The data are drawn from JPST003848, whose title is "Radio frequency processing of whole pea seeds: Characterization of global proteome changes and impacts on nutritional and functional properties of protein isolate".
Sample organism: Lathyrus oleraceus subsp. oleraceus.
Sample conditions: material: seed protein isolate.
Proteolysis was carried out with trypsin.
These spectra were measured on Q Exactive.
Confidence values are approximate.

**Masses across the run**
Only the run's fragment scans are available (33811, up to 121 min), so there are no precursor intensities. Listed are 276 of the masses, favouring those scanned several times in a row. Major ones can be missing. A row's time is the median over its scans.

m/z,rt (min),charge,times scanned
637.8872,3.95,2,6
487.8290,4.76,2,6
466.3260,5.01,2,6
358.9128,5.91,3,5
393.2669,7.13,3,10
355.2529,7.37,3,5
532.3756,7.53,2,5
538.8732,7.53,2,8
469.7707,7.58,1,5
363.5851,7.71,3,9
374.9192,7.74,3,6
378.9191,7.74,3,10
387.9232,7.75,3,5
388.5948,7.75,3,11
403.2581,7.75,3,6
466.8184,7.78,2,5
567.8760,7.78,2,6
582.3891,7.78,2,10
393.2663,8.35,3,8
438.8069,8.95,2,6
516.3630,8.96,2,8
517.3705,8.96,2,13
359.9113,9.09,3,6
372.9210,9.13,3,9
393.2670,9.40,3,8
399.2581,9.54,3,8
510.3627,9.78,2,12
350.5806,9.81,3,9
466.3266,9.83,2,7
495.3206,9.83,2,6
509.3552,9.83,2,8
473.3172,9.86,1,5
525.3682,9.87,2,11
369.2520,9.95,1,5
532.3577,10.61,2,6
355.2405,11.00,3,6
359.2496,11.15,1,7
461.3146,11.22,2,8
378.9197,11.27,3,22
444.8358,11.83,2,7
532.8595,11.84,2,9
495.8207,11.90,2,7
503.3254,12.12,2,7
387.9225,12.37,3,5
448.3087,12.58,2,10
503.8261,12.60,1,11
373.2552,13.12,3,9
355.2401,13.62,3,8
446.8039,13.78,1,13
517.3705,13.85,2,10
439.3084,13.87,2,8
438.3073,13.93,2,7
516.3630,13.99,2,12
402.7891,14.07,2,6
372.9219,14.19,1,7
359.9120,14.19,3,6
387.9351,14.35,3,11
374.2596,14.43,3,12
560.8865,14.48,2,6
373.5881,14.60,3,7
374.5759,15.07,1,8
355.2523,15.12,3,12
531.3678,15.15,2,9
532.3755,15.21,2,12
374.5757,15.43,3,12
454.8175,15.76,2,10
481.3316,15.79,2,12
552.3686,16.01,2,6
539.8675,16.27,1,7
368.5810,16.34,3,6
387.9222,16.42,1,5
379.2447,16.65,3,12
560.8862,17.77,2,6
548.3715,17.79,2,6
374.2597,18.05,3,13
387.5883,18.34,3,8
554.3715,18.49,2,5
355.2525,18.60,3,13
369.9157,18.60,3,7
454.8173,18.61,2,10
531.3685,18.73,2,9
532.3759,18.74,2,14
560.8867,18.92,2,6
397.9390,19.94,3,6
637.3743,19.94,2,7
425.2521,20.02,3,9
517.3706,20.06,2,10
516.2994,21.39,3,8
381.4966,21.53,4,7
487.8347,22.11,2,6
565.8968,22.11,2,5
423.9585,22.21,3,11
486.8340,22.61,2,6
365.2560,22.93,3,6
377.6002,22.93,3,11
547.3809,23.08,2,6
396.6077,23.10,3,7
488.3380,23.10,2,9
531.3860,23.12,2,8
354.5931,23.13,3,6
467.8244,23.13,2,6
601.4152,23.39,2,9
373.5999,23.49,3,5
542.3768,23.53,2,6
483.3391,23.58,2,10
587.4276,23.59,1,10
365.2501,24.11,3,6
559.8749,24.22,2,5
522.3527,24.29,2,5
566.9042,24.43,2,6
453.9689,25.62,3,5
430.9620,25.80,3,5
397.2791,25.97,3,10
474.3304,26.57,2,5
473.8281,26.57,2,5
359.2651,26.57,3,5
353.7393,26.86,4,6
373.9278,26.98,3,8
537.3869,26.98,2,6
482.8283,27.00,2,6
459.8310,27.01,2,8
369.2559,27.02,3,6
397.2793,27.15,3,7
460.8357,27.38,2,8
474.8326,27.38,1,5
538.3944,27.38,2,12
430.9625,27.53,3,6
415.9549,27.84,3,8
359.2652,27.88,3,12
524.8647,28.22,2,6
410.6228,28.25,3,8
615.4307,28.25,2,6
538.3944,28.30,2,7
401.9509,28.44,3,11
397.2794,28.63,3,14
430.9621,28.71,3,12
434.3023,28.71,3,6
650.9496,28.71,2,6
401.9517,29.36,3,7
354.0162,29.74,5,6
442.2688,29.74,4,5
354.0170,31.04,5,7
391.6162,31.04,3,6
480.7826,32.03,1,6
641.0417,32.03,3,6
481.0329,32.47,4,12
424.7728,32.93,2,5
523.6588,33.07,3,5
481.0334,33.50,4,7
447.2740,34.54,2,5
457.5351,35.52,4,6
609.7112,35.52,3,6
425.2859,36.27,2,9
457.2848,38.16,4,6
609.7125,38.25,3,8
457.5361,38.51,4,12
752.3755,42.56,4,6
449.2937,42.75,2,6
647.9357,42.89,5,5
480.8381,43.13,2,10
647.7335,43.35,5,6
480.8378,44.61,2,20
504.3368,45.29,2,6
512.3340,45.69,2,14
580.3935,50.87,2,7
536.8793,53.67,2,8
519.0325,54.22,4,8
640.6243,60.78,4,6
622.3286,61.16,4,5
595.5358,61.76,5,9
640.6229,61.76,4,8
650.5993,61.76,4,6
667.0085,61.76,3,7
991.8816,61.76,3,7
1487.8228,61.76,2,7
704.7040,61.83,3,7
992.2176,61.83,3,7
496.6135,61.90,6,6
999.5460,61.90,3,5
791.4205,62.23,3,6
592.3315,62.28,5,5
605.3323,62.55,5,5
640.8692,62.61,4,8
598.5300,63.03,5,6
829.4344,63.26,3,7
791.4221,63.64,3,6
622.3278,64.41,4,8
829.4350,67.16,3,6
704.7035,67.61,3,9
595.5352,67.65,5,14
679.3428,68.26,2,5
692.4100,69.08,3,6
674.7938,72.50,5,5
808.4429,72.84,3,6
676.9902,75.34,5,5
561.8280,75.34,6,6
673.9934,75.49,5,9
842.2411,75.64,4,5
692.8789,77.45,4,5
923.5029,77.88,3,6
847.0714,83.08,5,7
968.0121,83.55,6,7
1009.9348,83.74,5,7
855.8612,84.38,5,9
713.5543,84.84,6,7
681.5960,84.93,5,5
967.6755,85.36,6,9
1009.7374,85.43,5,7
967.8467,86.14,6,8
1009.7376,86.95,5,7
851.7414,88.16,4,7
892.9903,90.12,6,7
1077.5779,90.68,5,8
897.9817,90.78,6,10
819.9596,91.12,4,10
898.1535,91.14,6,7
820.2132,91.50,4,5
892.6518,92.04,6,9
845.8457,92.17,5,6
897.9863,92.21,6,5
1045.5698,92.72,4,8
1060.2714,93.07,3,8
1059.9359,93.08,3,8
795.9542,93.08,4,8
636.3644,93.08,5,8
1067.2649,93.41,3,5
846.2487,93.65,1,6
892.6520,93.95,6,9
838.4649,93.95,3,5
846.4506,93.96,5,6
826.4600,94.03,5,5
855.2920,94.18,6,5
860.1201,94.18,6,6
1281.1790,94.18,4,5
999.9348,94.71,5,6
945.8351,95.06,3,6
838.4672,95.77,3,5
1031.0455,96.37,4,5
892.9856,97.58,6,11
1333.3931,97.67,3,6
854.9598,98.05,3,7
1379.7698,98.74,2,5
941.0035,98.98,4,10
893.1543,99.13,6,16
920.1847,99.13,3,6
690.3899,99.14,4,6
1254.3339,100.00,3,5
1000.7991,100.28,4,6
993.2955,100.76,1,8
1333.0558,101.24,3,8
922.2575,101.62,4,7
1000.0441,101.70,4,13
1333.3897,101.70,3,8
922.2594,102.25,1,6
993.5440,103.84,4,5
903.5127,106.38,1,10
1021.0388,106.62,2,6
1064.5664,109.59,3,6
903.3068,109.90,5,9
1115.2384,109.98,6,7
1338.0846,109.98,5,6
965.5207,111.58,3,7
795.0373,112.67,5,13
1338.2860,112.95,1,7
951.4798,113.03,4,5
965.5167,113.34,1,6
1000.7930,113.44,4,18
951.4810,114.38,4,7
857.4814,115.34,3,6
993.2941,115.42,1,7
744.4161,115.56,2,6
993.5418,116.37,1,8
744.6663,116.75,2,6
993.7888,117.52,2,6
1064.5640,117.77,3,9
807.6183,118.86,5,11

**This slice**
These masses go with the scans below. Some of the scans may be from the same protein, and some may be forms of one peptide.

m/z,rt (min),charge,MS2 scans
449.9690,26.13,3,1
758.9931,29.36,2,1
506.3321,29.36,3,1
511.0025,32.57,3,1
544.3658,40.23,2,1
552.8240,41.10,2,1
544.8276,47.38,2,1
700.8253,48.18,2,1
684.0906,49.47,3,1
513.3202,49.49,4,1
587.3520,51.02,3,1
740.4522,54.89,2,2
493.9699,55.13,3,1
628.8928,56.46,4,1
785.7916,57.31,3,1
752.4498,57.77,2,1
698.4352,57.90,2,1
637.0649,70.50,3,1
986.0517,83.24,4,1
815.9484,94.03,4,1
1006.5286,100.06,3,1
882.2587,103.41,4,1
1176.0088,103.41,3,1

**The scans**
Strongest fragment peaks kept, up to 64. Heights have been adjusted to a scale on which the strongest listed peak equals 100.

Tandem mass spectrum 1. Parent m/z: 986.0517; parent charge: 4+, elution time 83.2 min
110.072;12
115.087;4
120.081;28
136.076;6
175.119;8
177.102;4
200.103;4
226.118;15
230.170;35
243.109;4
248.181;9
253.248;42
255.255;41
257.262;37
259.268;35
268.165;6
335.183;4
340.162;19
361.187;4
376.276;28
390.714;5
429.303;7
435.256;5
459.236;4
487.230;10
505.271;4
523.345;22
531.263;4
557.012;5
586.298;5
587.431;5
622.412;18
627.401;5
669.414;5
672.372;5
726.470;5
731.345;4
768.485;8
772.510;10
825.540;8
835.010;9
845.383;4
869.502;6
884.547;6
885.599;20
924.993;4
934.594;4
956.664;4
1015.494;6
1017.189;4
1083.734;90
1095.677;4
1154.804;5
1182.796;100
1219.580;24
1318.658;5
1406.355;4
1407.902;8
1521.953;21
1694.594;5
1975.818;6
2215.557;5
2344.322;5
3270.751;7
Annotated peaks: none
Leading candidate: not identified

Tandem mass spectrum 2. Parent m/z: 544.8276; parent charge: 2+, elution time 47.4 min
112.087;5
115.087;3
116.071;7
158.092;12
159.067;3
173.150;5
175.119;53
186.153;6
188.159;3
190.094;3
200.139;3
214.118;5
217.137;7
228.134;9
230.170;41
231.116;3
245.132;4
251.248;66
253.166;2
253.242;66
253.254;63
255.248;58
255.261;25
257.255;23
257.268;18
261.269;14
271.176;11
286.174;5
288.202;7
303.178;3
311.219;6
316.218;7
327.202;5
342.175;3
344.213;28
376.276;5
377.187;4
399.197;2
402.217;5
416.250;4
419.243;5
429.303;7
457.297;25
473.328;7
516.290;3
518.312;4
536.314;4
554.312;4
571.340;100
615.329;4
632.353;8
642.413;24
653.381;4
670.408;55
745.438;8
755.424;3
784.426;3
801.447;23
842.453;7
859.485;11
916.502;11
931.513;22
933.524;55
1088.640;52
Annotated peaks: 571.340 b3 | 670.408 b4 | 175.119 y1 | 1088.640 precursor | 230.170 cleaved tag | 344.213 b1 | 457.297 b2 | 642.413 a4 | 801.447 b5 | 158.092 y1-NH3 | 271.176 y2-NH3 | 632.353 y5 | 745.438 y6 | 429.303 a2 | 316.218 a1 | 288.202 y2 | 112.087 imm R-NH3 | 402.217 y3-NH3 | 419.243 y3 | 327.202 internal LNV | 615.329 y5-NH3 | 653.381 b4-NH3 | 554.312 b3-NH3 | 518.312 y4 | 536.314 precursor-NH3++ | 784.426 b5-NH3
Leading candidate: (+229.16)-NLNVMLR (very high, 99%)

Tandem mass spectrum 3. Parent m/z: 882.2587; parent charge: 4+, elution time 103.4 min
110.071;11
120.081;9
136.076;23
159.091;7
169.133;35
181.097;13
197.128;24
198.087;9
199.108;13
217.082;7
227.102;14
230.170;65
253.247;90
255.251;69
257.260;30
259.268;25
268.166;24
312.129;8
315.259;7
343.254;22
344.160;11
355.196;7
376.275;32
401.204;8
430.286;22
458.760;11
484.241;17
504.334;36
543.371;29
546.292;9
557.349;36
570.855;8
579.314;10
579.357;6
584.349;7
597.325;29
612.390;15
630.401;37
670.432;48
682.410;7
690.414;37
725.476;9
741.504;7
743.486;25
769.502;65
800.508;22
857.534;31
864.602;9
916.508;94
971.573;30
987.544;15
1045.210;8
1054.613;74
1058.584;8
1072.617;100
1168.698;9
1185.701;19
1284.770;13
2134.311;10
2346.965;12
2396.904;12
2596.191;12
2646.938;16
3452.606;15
Annotated peaks: 1072.617 b9 | 916.508 y5 | 1054.613 b9-H2O | 230.170 cleaved tag | 690.414 y3 | 630.401 b4 | 504.334 y2 | 169.133 internal VP-CO | 376.275 y1 | 857.534 b7 | 971.573 b8 | 543.371 b3 | 597.325 internal PVASEL | 743.486 b5 | 197.128 internal VP | 268.166 internal PVA | 136.076 imm Y | 343.254 b1 | 430.286 b2 | 800.508 b6 | 1185.701 b10 | 484.241 internal PVASE | 987.544 y6 | 612.390 b4-H2O | 227.102 internal PE | 199.108 internal PT | 1284.770 b11 | 181.097 internal PT-H2O | 458.760 y5++ | 725.476 b5-H2O | 546.292 internal PTYLA | 1058.584 y7 | 401.204 internal ASEL | 315.259 a1 | 217.082 internal SE | 159.091 imm W | 355.196 internal PVAS
Leading candidate: (+229.16)-LSISLGGNTIVPVASELLPTYLAAPEWQK(+229.16) (very high, 99%)

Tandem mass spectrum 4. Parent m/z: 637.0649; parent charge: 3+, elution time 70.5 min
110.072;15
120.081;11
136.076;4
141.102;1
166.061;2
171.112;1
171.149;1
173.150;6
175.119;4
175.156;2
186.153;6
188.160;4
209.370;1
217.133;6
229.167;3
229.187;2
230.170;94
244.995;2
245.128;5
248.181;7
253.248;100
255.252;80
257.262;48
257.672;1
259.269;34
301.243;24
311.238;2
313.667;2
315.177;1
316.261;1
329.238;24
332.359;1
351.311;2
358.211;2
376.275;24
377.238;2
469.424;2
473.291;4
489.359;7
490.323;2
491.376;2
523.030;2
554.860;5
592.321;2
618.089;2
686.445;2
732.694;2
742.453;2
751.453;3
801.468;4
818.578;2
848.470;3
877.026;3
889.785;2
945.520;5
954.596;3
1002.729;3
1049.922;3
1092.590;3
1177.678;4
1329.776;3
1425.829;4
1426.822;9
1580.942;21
Annotated peaks: 230.170 cleaved tag | 329.238 b1 | 301.243 a1 | 376.275 y1 | 1580.942 y9 | 120.081 imm F | 489.359 y2 | 554.860 y5++ | 801.468 b5 | 751.453 y4 | 686.445 b4 | 742.453 y8++
Leading candidate: (+229.16)-VPFLDK(+229.16)DFIK(+229.16) (very high, 99%)

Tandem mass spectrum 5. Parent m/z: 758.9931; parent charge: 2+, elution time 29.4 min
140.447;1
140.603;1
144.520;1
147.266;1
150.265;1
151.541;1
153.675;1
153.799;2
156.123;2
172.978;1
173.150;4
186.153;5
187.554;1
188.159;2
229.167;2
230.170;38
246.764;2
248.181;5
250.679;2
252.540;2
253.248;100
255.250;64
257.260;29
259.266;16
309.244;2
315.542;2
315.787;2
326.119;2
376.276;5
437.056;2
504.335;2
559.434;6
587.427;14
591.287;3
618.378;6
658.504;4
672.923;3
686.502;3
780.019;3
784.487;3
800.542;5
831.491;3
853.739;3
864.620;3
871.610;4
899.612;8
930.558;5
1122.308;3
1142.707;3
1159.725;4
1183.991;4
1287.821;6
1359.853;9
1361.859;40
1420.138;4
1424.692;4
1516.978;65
Annotated peaks: 1516.978 precursor | 230.170 cleaved tag | 587.427 b1 | 899.612 b4 | 618.378 y3 | 559.434 a1 | 800.542 b3 | 376.276 y1 | 930.558 y6 | 871.610 a4 | 658.504 a2 | 831.491 y5 | 686.502 b2 | 504.335 y2
Leading candidate: (+229.16)-K(+229.16)VNVNQK(+229.16) (high, 90%)

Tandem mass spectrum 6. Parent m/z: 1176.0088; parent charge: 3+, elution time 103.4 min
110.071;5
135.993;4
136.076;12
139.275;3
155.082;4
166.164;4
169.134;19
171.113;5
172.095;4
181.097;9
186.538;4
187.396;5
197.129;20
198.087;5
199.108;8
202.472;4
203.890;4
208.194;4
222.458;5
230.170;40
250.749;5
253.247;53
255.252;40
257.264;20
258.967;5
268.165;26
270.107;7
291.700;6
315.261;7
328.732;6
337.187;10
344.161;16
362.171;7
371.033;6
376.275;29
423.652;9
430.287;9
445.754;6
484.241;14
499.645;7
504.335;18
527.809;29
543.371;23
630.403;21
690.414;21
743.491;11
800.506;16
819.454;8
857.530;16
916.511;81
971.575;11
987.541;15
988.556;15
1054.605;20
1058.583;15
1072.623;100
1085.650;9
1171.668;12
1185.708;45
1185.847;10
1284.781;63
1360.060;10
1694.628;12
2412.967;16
Same neutral mass as scan 3, in a different charge state and at about the same time. The peaks in common include scan 3's b10, b11, y1, y2, y3, y5, y6 and y7.
Annotated peaks: 1072.623 b9 | 916.511 y5 | 1284.781 b11 | 1185.708 b10 | 230.170 cleaved tag | 376.275 y1 | 268.165 internal PVA | 543.371 b3 | 690.414 y3 | 630.403 b4 | 1054.605 b9-H2O | 197.129 internal VP | 169.134 internal VP-CO | 504.335 y2 | 800.506 b6 | 344.161 internal PTY-H2O | 857.530 b7 | 1058.583 y7 | 987.541 y6 | 484.241 internal PVASE | 136.076 imm Y | 1171.668 y8 | 971.575 b8 | 743.491 b5 | 430.287 b2 | 181.097 internal PT-H2O | 199.108 internal PT | 819.454 y4 | 362.171 internal PTY | 315.261 a1 | 171.113 internal LG
Leading candidate: (+229.16)-LSISLGGNTIVPVASELLPTYLAAPEWQK(+229.16) (very high, 99%)

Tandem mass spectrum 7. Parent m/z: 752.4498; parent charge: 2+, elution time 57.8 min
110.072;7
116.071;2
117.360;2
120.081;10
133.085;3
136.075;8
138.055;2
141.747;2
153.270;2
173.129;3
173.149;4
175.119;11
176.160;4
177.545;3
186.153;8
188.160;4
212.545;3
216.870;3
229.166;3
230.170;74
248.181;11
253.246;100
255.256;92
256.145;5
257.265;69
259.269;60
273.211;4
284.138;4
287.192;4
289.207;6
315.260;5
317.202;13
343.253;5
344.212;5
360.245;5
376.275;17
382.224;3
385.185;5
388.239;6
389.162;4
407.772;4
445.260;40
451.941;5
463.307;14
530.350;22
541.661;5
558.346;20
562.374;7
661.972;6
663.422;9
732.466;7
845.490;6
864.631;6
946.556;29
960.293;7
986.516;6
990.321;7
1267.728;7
Annotated peaks: 230.170 cleaved tag | 445.260 b3 | 946.556 y6 | 530.350 a4 | 558.346 b4 | 376.275 y1 | 463.307 y2 | 317.202 b1 | 663.422 y4 | 562.374 y3 | 388.239 b2 | 289.207 a1 | 360.245 a2 | 385.185 internal PWT
Leading candidate: (+229.16)-SAGLPWTVSK(+229.16) (very high, 98%)

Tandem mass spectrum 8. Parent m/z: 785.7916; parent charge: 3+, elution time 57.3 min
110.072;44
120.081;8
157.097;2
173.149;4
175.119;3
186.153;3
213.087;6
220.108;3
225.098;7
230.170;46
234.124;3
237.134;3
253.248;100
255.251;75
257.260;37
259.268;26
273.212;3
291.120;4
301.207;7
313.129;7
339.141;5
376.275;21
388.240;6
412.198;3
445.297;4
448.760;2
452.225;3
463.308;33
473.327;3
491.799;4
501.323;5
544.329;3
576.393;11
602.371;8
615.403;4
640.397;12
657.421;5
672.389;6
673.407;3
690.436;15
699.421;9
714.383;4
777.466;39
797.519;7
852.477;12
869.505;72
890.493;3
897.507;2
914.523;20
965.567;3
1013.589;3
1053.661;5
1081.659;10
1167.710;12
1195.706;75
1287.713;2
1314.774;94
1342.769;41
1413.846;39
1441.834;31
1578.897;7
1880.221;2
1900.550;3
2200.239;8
Annotated peaks: 1314.774 a10 | 1195.706 b9 | 869.505 b6 | 230.170 cleaved tag | 110.072 imm H | 1342.769 b10 | 777.466 y5 | 1413.846 a11 | 463.308 y2 | 1441.834 b11 | 376.275 y1 | 914.523 y6 | 690.436 y4 | 852.477 b6-NH3 | 1167.710 a9 | 640.397 b4-NH3 | 576.393 y3 | 1081.659 b8 | 120.081 imm F | 1578.897 b12 | 225.098 internal HS | 301.207 b1 | 388.240 b2 | 213.087 internal PD | 339.141 internal HSN | 501.323 b3 | 657.421 b4 | 1053.661 a8 | 491.799 b7++ | 445.297 y2-H2O | 273.212 a1 | 673.407 y4-NH3 | 890.493 b14++ | 965.567 b7-NH3 | 452.225 internal HSNI | 237.134 internal VH | 473.327 a3 | 1013.589 y7 | 897.507 y6-NH3 | 448.760 y6-H2O++
Leading candidate: (+229.16)-ASIRPDIVNFVHSNISK(+229.16) (very high, 99%)

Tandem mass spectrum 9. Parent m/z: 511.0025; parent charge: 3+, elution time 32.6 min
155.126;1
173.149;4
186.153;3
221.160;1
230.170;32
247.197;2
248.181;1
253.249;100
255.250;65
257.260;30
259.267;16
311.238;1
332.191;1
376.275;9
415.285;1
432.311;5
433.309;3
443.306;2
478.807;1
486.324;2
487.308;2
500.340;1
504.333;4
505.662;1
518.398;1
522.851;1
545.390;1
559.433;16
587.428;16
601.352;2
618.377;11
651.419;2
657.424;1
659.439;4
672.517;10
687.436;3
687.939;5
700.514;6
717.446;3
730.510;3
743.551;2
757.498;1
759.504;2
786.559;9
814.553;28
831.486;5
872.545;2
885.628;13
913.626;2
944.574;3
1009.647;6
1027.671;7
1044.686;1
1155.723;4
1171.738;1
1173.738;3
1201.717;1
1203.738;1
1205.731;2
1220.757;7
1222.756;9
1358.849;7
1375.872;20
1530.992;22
Annotated peaks: 230.170 cleaved tag | 814.553 b3 | 1530.992 precursor | 559.433 a1 | 587.428 b1 | 885.628 a4 | 618.377 y3 | 672.517 a2 | 786.559 a3 | 376.275 y1 | 1027.671 b5 | 700.514 b2 | 1009.647 b5-H2O | 831.486 y5 | 504.333 y2 | 1155.723 b6 | 944.574 y6 | 717.446 y4 | 913.626 b4 | 486.324 y2-H2O | 601.352 y3-NH3 | 487.308 y2-NH3
Leading candidate: (+229.16)-K(+229.16)INVNQK(+229.16) (very high, 99%)

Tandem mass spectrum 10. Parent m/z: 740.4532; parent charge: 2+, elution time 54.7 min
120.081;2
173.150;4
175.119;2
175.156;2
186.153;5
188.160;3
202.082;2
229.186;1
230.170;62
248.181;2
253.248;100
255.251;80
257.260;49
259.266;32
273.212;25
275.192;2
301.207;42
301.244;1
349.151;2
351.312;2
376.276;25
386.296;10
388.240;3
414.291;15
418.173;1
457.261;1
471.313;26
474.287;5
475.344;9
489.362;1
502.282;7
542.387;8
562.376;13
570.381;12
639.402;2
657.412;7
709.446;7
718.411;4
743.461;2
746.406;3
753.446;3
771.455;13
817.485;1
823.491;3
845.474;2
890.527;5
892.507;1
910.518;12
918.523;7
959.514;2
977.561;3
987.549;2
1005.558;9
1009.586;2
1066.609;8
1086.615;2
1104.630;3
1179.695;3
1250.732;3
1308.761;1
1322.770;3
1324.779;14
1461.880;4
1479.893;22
Annotated peaks: 230.170 cleaved tag | 301.207 b1 | 471.313 b3 | 376.276 y1 | 273.212 a1 | 1479.893 precursor | 414.291 b2 | 562.376 y3 | 771.455 b6 | 910.518 y6 | 570.381 b4 | 386.296 a2 | 475.344 y2 | 1005.558 b8 | 1066.609 y8 | 542.387 a4 | 918.523 b7 | 709.446 y4 | 657.412 b5 | 890.527 a7 | 823.491 y5 | 753.446 b6-H2O | 1179.695 y9 | 1104.630 b9 | 977.561 a8 | 743.461 a6 | 1009.586 y7 | 120.081 imm F | 639.402 b5-H2O | 987.549 b8-H2O | 349.151 internal SNF | 1086.615 b9-H2O | 892.507 y6-H2O
Leading candidate: (+229.16)-AIGVSNFSVK(+229.16) (very high, 99%)

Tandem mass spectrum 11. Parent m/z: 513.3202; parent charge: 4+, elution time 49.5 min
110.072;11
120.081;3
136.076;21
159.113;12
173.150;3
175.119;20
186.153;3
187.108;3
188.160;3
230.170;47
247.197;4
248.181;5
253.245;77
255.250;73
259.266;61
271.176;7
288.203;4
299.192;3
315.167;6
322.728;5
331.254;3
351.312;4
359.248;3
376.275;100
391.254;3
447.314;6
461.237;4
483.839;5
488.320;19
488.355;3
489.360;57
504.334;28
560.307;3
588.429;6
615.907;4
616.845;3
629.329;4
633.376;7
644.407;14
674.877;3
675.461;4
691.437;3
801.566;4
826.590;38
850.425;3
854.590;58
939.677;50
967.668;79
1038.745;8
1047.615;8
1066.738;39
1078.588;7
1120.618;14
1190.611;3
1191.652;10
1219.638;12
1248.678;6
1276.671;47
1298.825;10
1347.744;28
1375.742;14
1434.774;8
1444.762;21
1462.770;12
Annotated peaks: 376.275 y1 | 967.668 b5 | 854.590 b4 | 939.677 a5 | 230.170 cleaved tag | 1066.738 b6 | 826.590 a4 | 504.334 y3 | 136.076 imm Y | 1298.825 b8-H2O | 1038.745 a6 | 633.376 y4 | 447.314 y2 | 322.728 b2++ | 359.248 y1-NH3
Leading candidate: (+229.16)-K(+229.16)GPLIVYSTEGAK(+229.16) (very high, 99%)

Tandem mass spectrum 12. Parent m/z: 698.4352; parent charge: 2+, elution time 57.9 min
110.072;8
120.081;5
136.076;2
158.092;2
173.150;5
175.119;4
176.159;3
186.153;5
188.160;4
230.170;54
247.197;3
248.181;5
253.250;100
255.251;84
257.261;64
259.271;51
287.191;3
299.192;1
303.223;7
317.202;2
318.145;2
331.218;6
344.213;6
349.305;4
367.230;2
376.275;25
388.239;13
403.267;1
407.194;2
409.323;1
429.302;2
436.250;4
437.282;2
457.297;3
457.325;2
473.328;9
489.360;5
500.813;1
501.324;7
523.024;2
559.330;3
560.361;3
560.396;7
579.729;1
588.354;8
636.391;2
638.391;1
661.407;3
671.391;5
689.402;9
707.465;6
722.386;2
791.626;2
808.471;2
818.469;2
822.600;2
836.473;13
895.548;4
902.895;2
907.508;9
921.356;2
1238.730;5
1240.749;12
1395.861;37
Annotated peaks: 230.170 cleaved tag | 1395.861 precursor | 376.275 y1 | 388.239 b2 | 836.473 b6 | 473.328 a3 | 907.508 b7 | 689.402 b5 | 588.354 b4 | 303.223 a1 | 501.324 b3 | 560.396 y3 | 331.218 b1 | 707.465 y4 | 489.360 y2 | 120.081 imm F | 671.391 b5-H2O | 895.548 y6 | 560.361 a4 | 661.407 a5 | 808.471 a6 | 407.194 internal STFA
Leading candidate: (+229.16)-TGLSTFALK(+229.16) (very high, 99%)

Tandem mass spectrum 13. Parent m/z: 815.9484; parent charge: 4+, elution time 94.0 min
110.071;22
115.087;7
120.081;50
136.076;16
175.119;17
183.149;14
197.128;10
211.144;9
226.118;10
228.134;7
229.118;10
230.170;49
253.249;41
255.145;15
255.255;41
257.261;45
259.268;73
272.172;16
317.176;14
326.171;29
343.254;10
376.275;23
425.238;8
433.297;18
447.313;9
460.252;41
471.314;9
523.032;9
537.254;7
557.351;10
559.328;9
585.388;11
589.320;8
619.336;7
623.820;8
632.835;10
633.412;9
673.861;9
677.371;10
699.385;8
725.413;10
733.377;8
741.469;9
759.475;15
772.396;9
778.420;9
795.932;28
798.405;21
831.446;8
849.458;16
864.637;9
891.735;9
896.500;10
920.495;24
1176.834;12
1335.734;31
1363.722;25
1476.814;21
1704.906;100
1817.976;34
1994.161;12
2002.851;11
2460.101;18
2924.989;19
Annotated peaks: none
Leading candidate: no peptide assigned

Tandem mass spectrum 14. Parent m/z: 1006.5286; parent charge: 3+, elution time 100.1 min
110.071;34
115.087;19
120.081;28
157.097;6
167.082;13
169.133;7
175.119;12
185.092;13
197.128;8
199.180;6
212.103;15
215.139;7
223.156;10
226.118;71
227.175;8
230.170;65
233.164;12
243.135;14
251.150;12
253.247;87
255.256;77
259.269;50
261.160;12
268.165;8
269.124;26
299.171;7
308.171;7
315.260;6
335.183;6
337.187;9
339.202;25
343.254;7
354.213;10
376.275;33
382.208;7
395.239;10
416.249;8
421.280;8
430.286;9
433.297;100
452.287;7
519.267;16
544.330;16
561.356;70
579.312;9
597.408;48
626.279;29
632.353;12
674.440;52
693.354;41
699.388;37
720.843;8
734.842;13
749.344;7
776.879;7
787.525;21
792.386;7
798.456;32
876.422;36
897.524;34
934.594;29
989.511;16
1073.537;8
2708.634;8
Annotated peaks: 230.170 cleaved tag | 597.408 y5 | 693.354 b3 | 120.081 imm F | 175.119 y1 | 579.312 b2 | 416.249 b1 | 1073.537 b6
Leading candidate: (+229.16)-WYNPPWFNEAIIPSTPYDPLVLR (high, 85%) or none of these (very low, 15%)

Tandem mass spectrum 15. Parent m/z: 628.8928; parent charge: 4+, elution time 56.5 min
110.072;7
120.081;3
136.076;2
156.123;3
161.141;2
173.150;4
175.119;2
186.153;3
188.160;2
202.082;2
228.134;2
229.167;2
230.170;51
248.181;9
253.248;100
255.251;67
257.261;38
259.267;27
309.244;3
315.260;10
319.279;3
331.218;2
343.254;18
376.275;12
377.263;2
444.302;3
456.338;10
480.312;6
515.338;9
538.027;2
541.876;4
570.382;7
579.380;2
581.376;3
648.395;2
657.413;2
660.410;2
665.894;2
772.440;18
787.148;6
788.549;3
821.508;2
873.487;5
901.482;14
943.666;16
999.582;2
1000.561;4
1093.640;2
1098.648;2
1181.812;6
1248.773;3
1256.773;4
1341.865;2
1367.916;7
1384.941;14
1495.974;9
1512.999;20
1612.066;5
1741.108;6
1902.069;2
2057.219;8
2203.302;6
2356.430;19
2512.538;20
Annotated peaks: 230.170 cleaved tag | 2512.538 precursor | 1512.999 y9 | 343.254 b1 | 772.440 b5 | 943.666 y4 | 901.482 b6 | 1384.941 y8 | 376.275 y1 | 315.260 a1 | 456.338 b2 | 1495.974 y9-NH3 | 2057.219 y14 | 570.382 b3 | 1367.916 y8-NH3 | 1741.108 y11 | 1181.812 y6-NH3 | 1612.066 y10 | 873.487 a6 | 541.876 y5-NH3++ | 1256.773 precursor++ | 538.027 y10+++ | 657.413 b4 | 648.395 y13+++
Leading candidate: (+229.16)-IINSDEVQSVVRPIK(+229.16)K(+229.16) (very high, 99%)

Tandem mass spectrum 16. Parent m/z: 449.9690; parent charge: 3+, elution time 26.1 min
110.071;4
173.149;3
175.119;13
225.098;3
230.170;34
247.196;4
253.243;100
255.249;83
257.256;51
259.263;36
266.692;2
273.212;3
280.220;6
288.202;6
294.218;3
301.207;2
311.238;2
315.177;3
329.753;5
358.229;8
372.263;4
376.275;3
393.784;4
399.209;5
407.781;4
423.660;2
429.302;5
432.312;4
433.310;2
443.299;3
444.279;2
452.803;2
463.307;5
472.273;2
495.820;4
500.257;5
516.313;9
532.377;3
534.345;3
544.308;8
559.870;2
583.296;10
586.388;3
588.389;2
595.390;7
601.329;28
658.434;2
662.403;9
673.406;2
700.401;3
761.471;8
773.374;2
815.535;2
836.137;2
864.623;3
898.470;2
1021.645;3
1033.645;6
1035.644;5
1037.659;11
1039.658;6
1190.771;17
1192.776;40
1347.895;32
Annotated peaks: 230.170 cleaved tag | 1347.895 precursor | 662.403 y5 | 761.471 y6 | 463.307 y2 | 407.781 b4++ | 372.263 b3++ | 376.275 y1 | 294.218 b1++ | 534.345 y3 | 443.299 b5++
Leading candidate: (+229.16)-K(+229.16)VGAASK(+229.16) (high, 90%)
Likely also present: (+229.16)-AGWGVM(+15.99)TSHR (3+), giving 175.119 y1 | 358.229 b2 | 399.209 y3 | 500.257 y4 | 544.308 b3 | 601.329 b4 | 700.401 b5

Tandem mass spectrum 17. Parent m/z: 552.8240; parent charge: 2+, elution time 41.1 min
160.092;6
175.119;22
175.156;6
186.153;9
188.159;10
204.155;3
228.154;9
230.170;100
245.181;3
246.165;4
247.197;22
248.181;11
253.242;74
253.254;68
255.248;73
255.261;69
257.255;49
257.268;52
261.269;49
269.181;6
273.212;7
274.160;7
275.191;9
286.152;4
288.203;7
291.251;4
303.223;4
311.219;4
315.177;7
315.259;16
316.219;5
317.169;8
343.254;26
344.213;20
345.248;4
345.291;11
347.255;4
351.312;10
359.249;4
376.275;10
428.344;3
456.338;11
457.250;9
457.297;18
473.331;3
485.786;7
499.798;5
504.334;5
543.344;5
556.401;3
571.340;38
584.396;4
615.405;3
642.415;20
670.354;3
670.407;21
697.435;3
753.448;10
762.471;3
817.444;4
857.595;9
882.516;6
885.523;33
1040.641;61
Relative to scan 2, the neutral mass is about 15.99 Da heavier. The peaks in common include scan 2's b1, b2, b3, b4, y1 and y2. Shifted by that mass: that scan's b5 to 817.444.
Annotated peaks: 230.170 cleaved tag | 571.340 b3 | 175.119 y1 | 670.407 b4 | 642.415 a4 | 344.213 b1 | 457.297 b2 | 753.448 b5-CH4SO | 288.203 y2 | 543.344 a3 | 316.219 a1 | 817.444 b5 | 697.435 y6-CH4SO
Leading candidate: (+229.16)-NLNVM(+15.99)LR (high, 90%)

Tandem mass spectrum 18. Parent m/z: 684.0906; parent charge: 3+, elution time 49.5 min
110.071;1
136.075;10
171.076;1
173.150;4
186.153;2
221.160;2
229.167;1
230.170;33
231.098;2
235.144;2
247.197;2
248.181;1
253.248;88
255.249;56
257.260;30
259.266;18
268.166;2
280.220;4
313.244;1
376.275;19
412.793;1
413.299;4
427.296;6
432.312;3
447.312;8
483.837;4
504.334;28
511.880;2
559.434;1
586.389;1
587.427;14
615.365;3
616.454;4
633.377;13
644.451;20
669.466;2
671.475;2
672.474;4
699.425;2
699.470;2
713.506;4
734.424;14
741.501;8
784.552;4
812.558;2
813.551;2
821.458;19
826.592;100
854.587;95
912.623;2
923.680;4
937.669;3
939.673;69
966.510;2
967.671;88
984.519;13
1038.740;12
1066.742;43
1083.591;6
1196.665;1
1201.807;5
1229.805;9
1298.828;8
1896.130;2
Same neutral mass as scan 11, at another charge and at about the same time. Recurring here: that scan's b4, b5, b6, y1, y2, y3 and y4.
Annotated peaks: 826.592 a4 | 854.587 b4 | 967.671 b5 | 939.673 a5 | 1066.742 b6 | 230.170 cleaved tag | 504.334 y3 | 644.451 b2 | 376.275 y1 | 821.458 y6 | 734.424 y5 | 587.427 b1 | 984.519 y7 | 633.377 y4 | 1038.740 a6 | 136.075 imm Y | 1229.805 b7 | 447.312 y2 | 1298.828 b8-H2O | 741.501 b3 | 1083.591 y8 | 1201.807 a7 | 713.506 a3 | 616.454 a2 | 615.365 y4-H2O | 231.098 internal TE | 966.510 y7-H2O | 268.166 internal GPL | 1196.665 y9 | 559.434 a1
Leading candidate: (+229.16)-K(+229.16)GPLIVYSTEGAK(+229.16) (very high, 99%)

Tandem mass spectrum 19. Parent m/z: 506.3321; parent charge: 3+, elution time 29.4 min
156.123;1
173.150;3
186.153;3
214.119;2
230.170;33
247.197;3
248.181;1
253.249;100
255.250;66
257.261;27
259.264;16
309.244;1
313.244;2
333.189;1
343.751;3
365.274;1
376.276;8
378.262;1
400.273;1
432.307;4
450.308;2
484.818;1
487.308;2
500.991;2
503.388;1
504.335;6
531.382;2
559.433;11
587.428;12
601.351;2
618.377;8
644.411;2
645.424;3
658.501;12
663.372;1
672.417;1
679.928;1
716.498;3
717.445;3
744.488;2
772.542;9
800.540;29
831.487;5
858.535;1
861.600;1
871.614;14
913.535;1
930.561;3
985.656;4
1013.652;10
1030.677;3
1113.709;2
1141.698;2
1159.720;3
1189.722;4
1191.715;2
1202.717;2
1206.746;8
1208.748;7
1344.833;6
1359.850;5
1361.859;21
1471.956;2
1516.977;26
The same neutral mass as scan 5, at another charge and at about the same time. Shared peaks include that scan's b1, b3, y1, y2, y3, y5 and y6.
Annotated peaks: 230.170 cleaved tag | 800.540 b3 | 1516.977 precursor | 658.501 a2 | 587.428 b1 | 559.433 a1 | 1013.652 b5 | 772.542 a3 | 618.377 y3 | 376.276 y1 | 504.335 y2 | 831.487 y5 | 985.656 a5 | 930.561 y6 | 343.751 b2++ | 717.445 y4 | 601.351 y3-NH3 | 487.308 y2-NH3 | 450.308 b4++ | 913.535 y6-NH3
Leading candidate: (+229.16)-K(+229.16)VNVNQK(+229.16) (very high, 99%)

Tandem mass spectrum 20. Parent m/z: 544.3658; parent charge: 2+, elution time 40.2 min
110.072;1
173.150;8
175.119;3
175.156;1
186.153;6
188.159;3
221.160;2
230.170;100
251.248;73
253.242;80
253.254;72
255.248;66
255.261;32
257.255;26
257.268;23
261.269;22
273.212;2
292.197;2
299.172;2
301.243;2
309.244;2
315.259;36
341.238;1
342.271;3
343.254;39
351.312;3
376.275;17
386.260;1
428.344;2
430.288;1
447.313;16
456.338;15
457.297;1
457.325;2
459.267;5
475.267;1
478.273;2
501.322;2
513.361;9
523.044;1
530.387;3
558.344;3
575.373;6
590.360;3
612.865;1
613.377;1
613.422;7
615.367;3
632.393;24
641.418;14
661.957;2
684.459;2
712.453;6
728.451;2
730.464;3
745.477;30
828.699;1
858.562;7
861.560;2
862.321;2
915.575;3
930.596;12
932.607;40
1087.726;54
Annotated peaks: none
Leading candidate: no peptide assigned

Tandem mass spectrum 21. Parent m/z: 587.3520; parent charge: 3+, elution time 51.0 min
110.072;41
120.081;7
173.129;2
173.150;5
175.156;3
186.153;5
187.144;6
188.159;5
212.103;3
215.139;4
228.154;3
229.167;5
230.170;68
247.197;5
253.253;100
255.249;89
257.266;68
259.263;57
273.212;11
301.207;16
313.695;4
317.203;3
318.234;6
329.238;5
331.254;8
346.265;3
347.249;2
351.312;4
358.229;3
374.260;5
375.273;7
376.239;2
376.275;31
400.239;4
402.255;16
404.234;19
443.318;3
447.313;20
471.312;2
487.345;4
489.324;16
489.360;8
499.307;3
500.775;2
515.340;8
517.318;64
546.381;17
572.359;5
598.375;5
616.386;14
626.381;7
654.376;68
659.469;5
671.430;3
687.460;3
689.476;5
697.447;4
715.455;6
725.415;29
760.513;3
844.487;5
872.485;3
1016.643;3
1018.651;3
Annotated peaks: 230.170 cleaved tag | 654.376 b4 | 517.318 b3 | 110.072 imm H | 376.275 y1 | 725.415 b5 | 447.313 y2 | 404.234 b2 | 546.381 y3 | 489.324 a3 | 626.381 a4 | 120.081 imm F | 659.469 y4 | 844.487 a6 | 499.307 b3-H2O | 872.485 b6 | 317.203 b1 | 760.513 y5 | 376.239 a2 | 500.775 b7++
Leading candidate: (+229.16)-SSLHAFQTIVAK(+229.16) (very high, 99%)

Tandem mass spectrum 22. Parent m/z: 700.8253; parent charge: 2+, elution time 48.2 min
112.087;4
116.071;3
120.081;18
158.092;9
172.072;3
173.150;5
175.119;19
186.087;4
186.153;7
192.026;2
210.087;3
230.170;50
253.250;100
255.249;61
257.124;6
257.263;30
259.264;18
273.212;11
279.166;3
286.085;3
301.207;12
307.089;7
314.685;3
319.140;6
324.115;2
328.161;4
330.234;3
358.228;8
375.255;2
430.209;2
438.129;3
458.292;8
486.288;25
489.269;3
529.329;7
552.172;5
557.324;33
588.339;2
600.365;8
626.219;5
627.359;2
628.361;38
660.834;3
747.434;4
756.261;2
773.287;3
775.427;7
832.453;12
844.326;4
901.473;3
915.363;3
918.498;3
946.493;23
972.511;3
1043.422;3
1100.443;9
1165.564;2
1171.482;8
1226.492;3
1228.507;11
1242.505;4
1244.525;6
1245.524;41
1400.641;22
Annotated peaks: 230.170 cleaved tag | 628.361 b5 | 557.324 b4 | 486.288 b3 | 946.493 b8 | 1400.641 precursor | 175.119 y1 | 120.081 imm F | 301.207 b1 | 832.453 b7 | 273.212 a1 | 158.092 y1-NH3 | 1100.443 y10 | 458.292 a3 | 358.228 b2 | 600.365 a5 | 529.329 a4 | 775.427 b6 | 307.089 y2-NH3 | 319.140 internal FGN | 257.124 internal GQA | 552.172 y4-NH3 | 626.219 y5 | 328.161 internal GQAA | 844.326 y7 | 112.087 imm R-NH3 | 747.434 a6 | 915.363 y8 | 773.287 y6 | 918.498 a8 | 1043.422 y9 | 330.234 a2 | 438.129 y3-NH3 | 756.261 y6-NH3 | 324.115 y2
Leading candidate: [+229.1629]-AGQAAFGNMC[+45.9877]R (high, 90%)

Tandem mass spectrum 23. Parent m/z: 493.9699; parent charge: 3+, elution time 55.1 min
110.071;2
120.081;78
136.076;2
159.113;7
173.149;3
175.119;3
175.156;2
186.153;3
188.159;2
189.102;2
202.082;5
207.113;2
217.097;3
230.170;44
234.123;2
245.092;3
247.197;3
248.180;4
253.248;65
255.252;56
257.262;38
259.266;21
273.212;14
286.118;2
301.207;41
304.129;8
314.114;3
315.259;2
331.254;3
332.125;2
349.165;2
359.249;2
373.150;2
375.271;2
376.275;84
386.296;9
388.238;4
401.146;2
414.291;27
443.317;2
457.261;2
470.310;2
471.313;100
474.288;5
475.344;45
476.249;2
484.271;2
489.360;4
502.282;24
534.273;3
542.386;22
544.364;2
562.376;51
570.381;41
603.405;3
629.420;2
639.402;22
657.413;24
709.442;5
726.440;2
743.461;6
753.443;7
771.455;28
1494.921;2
The same neutral mass as scan 10, at another charge and at about the same time. Recurring here: scan 10's b3, b4, b5, b6, y1, y2, y3 and y4.
Annotated peaks: 471.313 b3 | 376.275 y1 | 120.081 imm F | 562.376 y3 | 475.344 y2 | 230.170 cleaved tag | 570.381 b4 | 301.207 b1 | 771.455 b6 | 414.291 b2 | 657.413 b5 | 542.386 a4 | 639.402 b5-H2O | 273.212 a1 | 386.296 a2 | 753.443 b6-H2O | 743.461 a6 | 202.082 internal SN | 709.442 y4 | 544.364 y3-H2O | 443.317 a3 | 359.249 y1-NH3 | 629.420 a5
Leading candidate: (+229.16)-AIGVSNFSVK(+229.16) (very high, 99%)

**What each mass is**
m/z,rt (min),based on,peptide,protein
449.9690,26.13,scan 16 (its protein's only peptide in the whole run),(+229.16)-K(+229.16)VGAASK(+229.16),Glucuronokinase 1 (A0A9D5BEQ0) (rests on one peptide)
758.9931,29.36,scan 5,(+229.16)-K(+229.16)VNVNQK(+229.16),a variant or close relative of 60S ribosomal protein L4 (A0A9D4YIW7)
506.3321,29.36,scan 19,(+229.16)-K(+229.16)VNVNQK(+229.16),a variant or close relative of 60S ribosomal protein L4 (A0A9D4YIW7)
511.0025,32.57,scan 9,(+229.16)-K(+229.16)INVNQK(+229.16),60S ribosomal protein L4 (A0A9D4YIW7)
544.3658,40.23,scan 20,unassigned,-
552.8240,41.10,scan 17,(+229.16)-NLNVM(+15.99)LR,60S ribosomal protein L4 (A0A9D4YIW7)
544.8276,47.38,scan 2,(+229.16)-NLNVMLR,60S ribosomal protein L4 (A0A9D4YIW7)
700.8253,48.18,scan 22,[+229.1629]-AGQAAFGNMC[+45.9877]R,60S ribosomal protein L4 (A0A9D4YIW7)
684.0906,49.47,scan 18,(+229.16)-K(+229.16)GPLIVYSTEGAK(+229.16),60S ribosomal protein L4 (A0A9D4YIW7)
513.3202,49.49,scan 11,(+229.16)-K(+229.16)GPLIVYSTEGAK(+229.16),60S ribosomal protein L4 (A0A9D4YIW7)
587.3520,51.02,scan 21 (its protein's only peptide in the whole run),(+229.16)-SSLHAFQTIVAK(+229.16),ADP/ATP translocase (A0A9D4ZZ34) (rests on one peptide)
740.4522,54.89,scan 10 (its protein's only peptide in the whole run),(+229.16)-AIGVSNFSVK(+229.16),NADPH-dependent aldo-keto reductase (A0A9D4XDK1) (rests on one peptide)
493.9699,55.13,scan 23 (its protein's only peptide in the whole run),(+229.16)-AIGVSNFSVK(+229.16),NADPH-dependent aldo-keto reductase (A0A9D4XDK1) (rests on one peptide)
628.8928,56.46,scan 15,(+229.16)-IINSDEVQSVVRPIK(+229.16)K(+229.16),60S ribosomal protein L4 (A0A9D4YIW7)
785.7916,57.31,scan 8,(+229.16)-ASIRPDIVNFVHSNISK(+229.16),a variant or close relative of 60S ribosomal protein L4 (A0A9D4YIW7)
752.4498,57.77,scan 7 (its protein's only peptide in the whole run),(+229.16)-SAGLPWTVSK(+229.16),Acylpyruvase fahd1 (A0A9D4X8H2) (rests on one peptide)
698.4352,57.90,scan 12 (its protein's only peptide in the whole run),(+229.16)-TGLSTFALK(+229.16),RanBD1 domain-containing protein (A0A9D4W018) (rests on one peptide)
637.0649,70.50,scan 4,(+229.16)-VPFLDK(+229.16)DFIK(+229.16),AS1
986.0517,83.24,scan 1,unassigned,-
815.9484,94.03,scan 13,unassigned,-
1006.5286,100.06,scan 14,(+229.16)-WYNPPWFNEAIIPSTPYDPLVLR,AS1
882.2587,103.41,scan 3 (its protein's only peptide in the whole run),(+229.16)-LSISLGGNTIVPVASELLPTYLAAPEWQK(+229.16),TOG domain-containing protein (A0A9D4XZF7) (rests on one peptide)
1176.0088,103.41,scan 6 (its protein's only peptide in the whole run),(+229.16)-LSISLGGNTIVPVASELLPTYLAAPEWQK(+229.16),TOG domain-containing protein (A0A9D4XZF7) (rests on one peptide)

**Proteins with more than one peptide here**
- Scans 2, 5, 8, 9, 11, 15, 17, 18, 19 and 22: 7 peptides of 60S ribosomal protein L4 (KIW84_024256, A0A9D4YIW7) or of its close relatives.
- Scans 4 and 14: 2 peptides of Asparagine synthetase, nodule [glutamine-hydrolyzing] (AS1, P19251). These scans cover residues 190-212 and 397-406 of its 586 residues.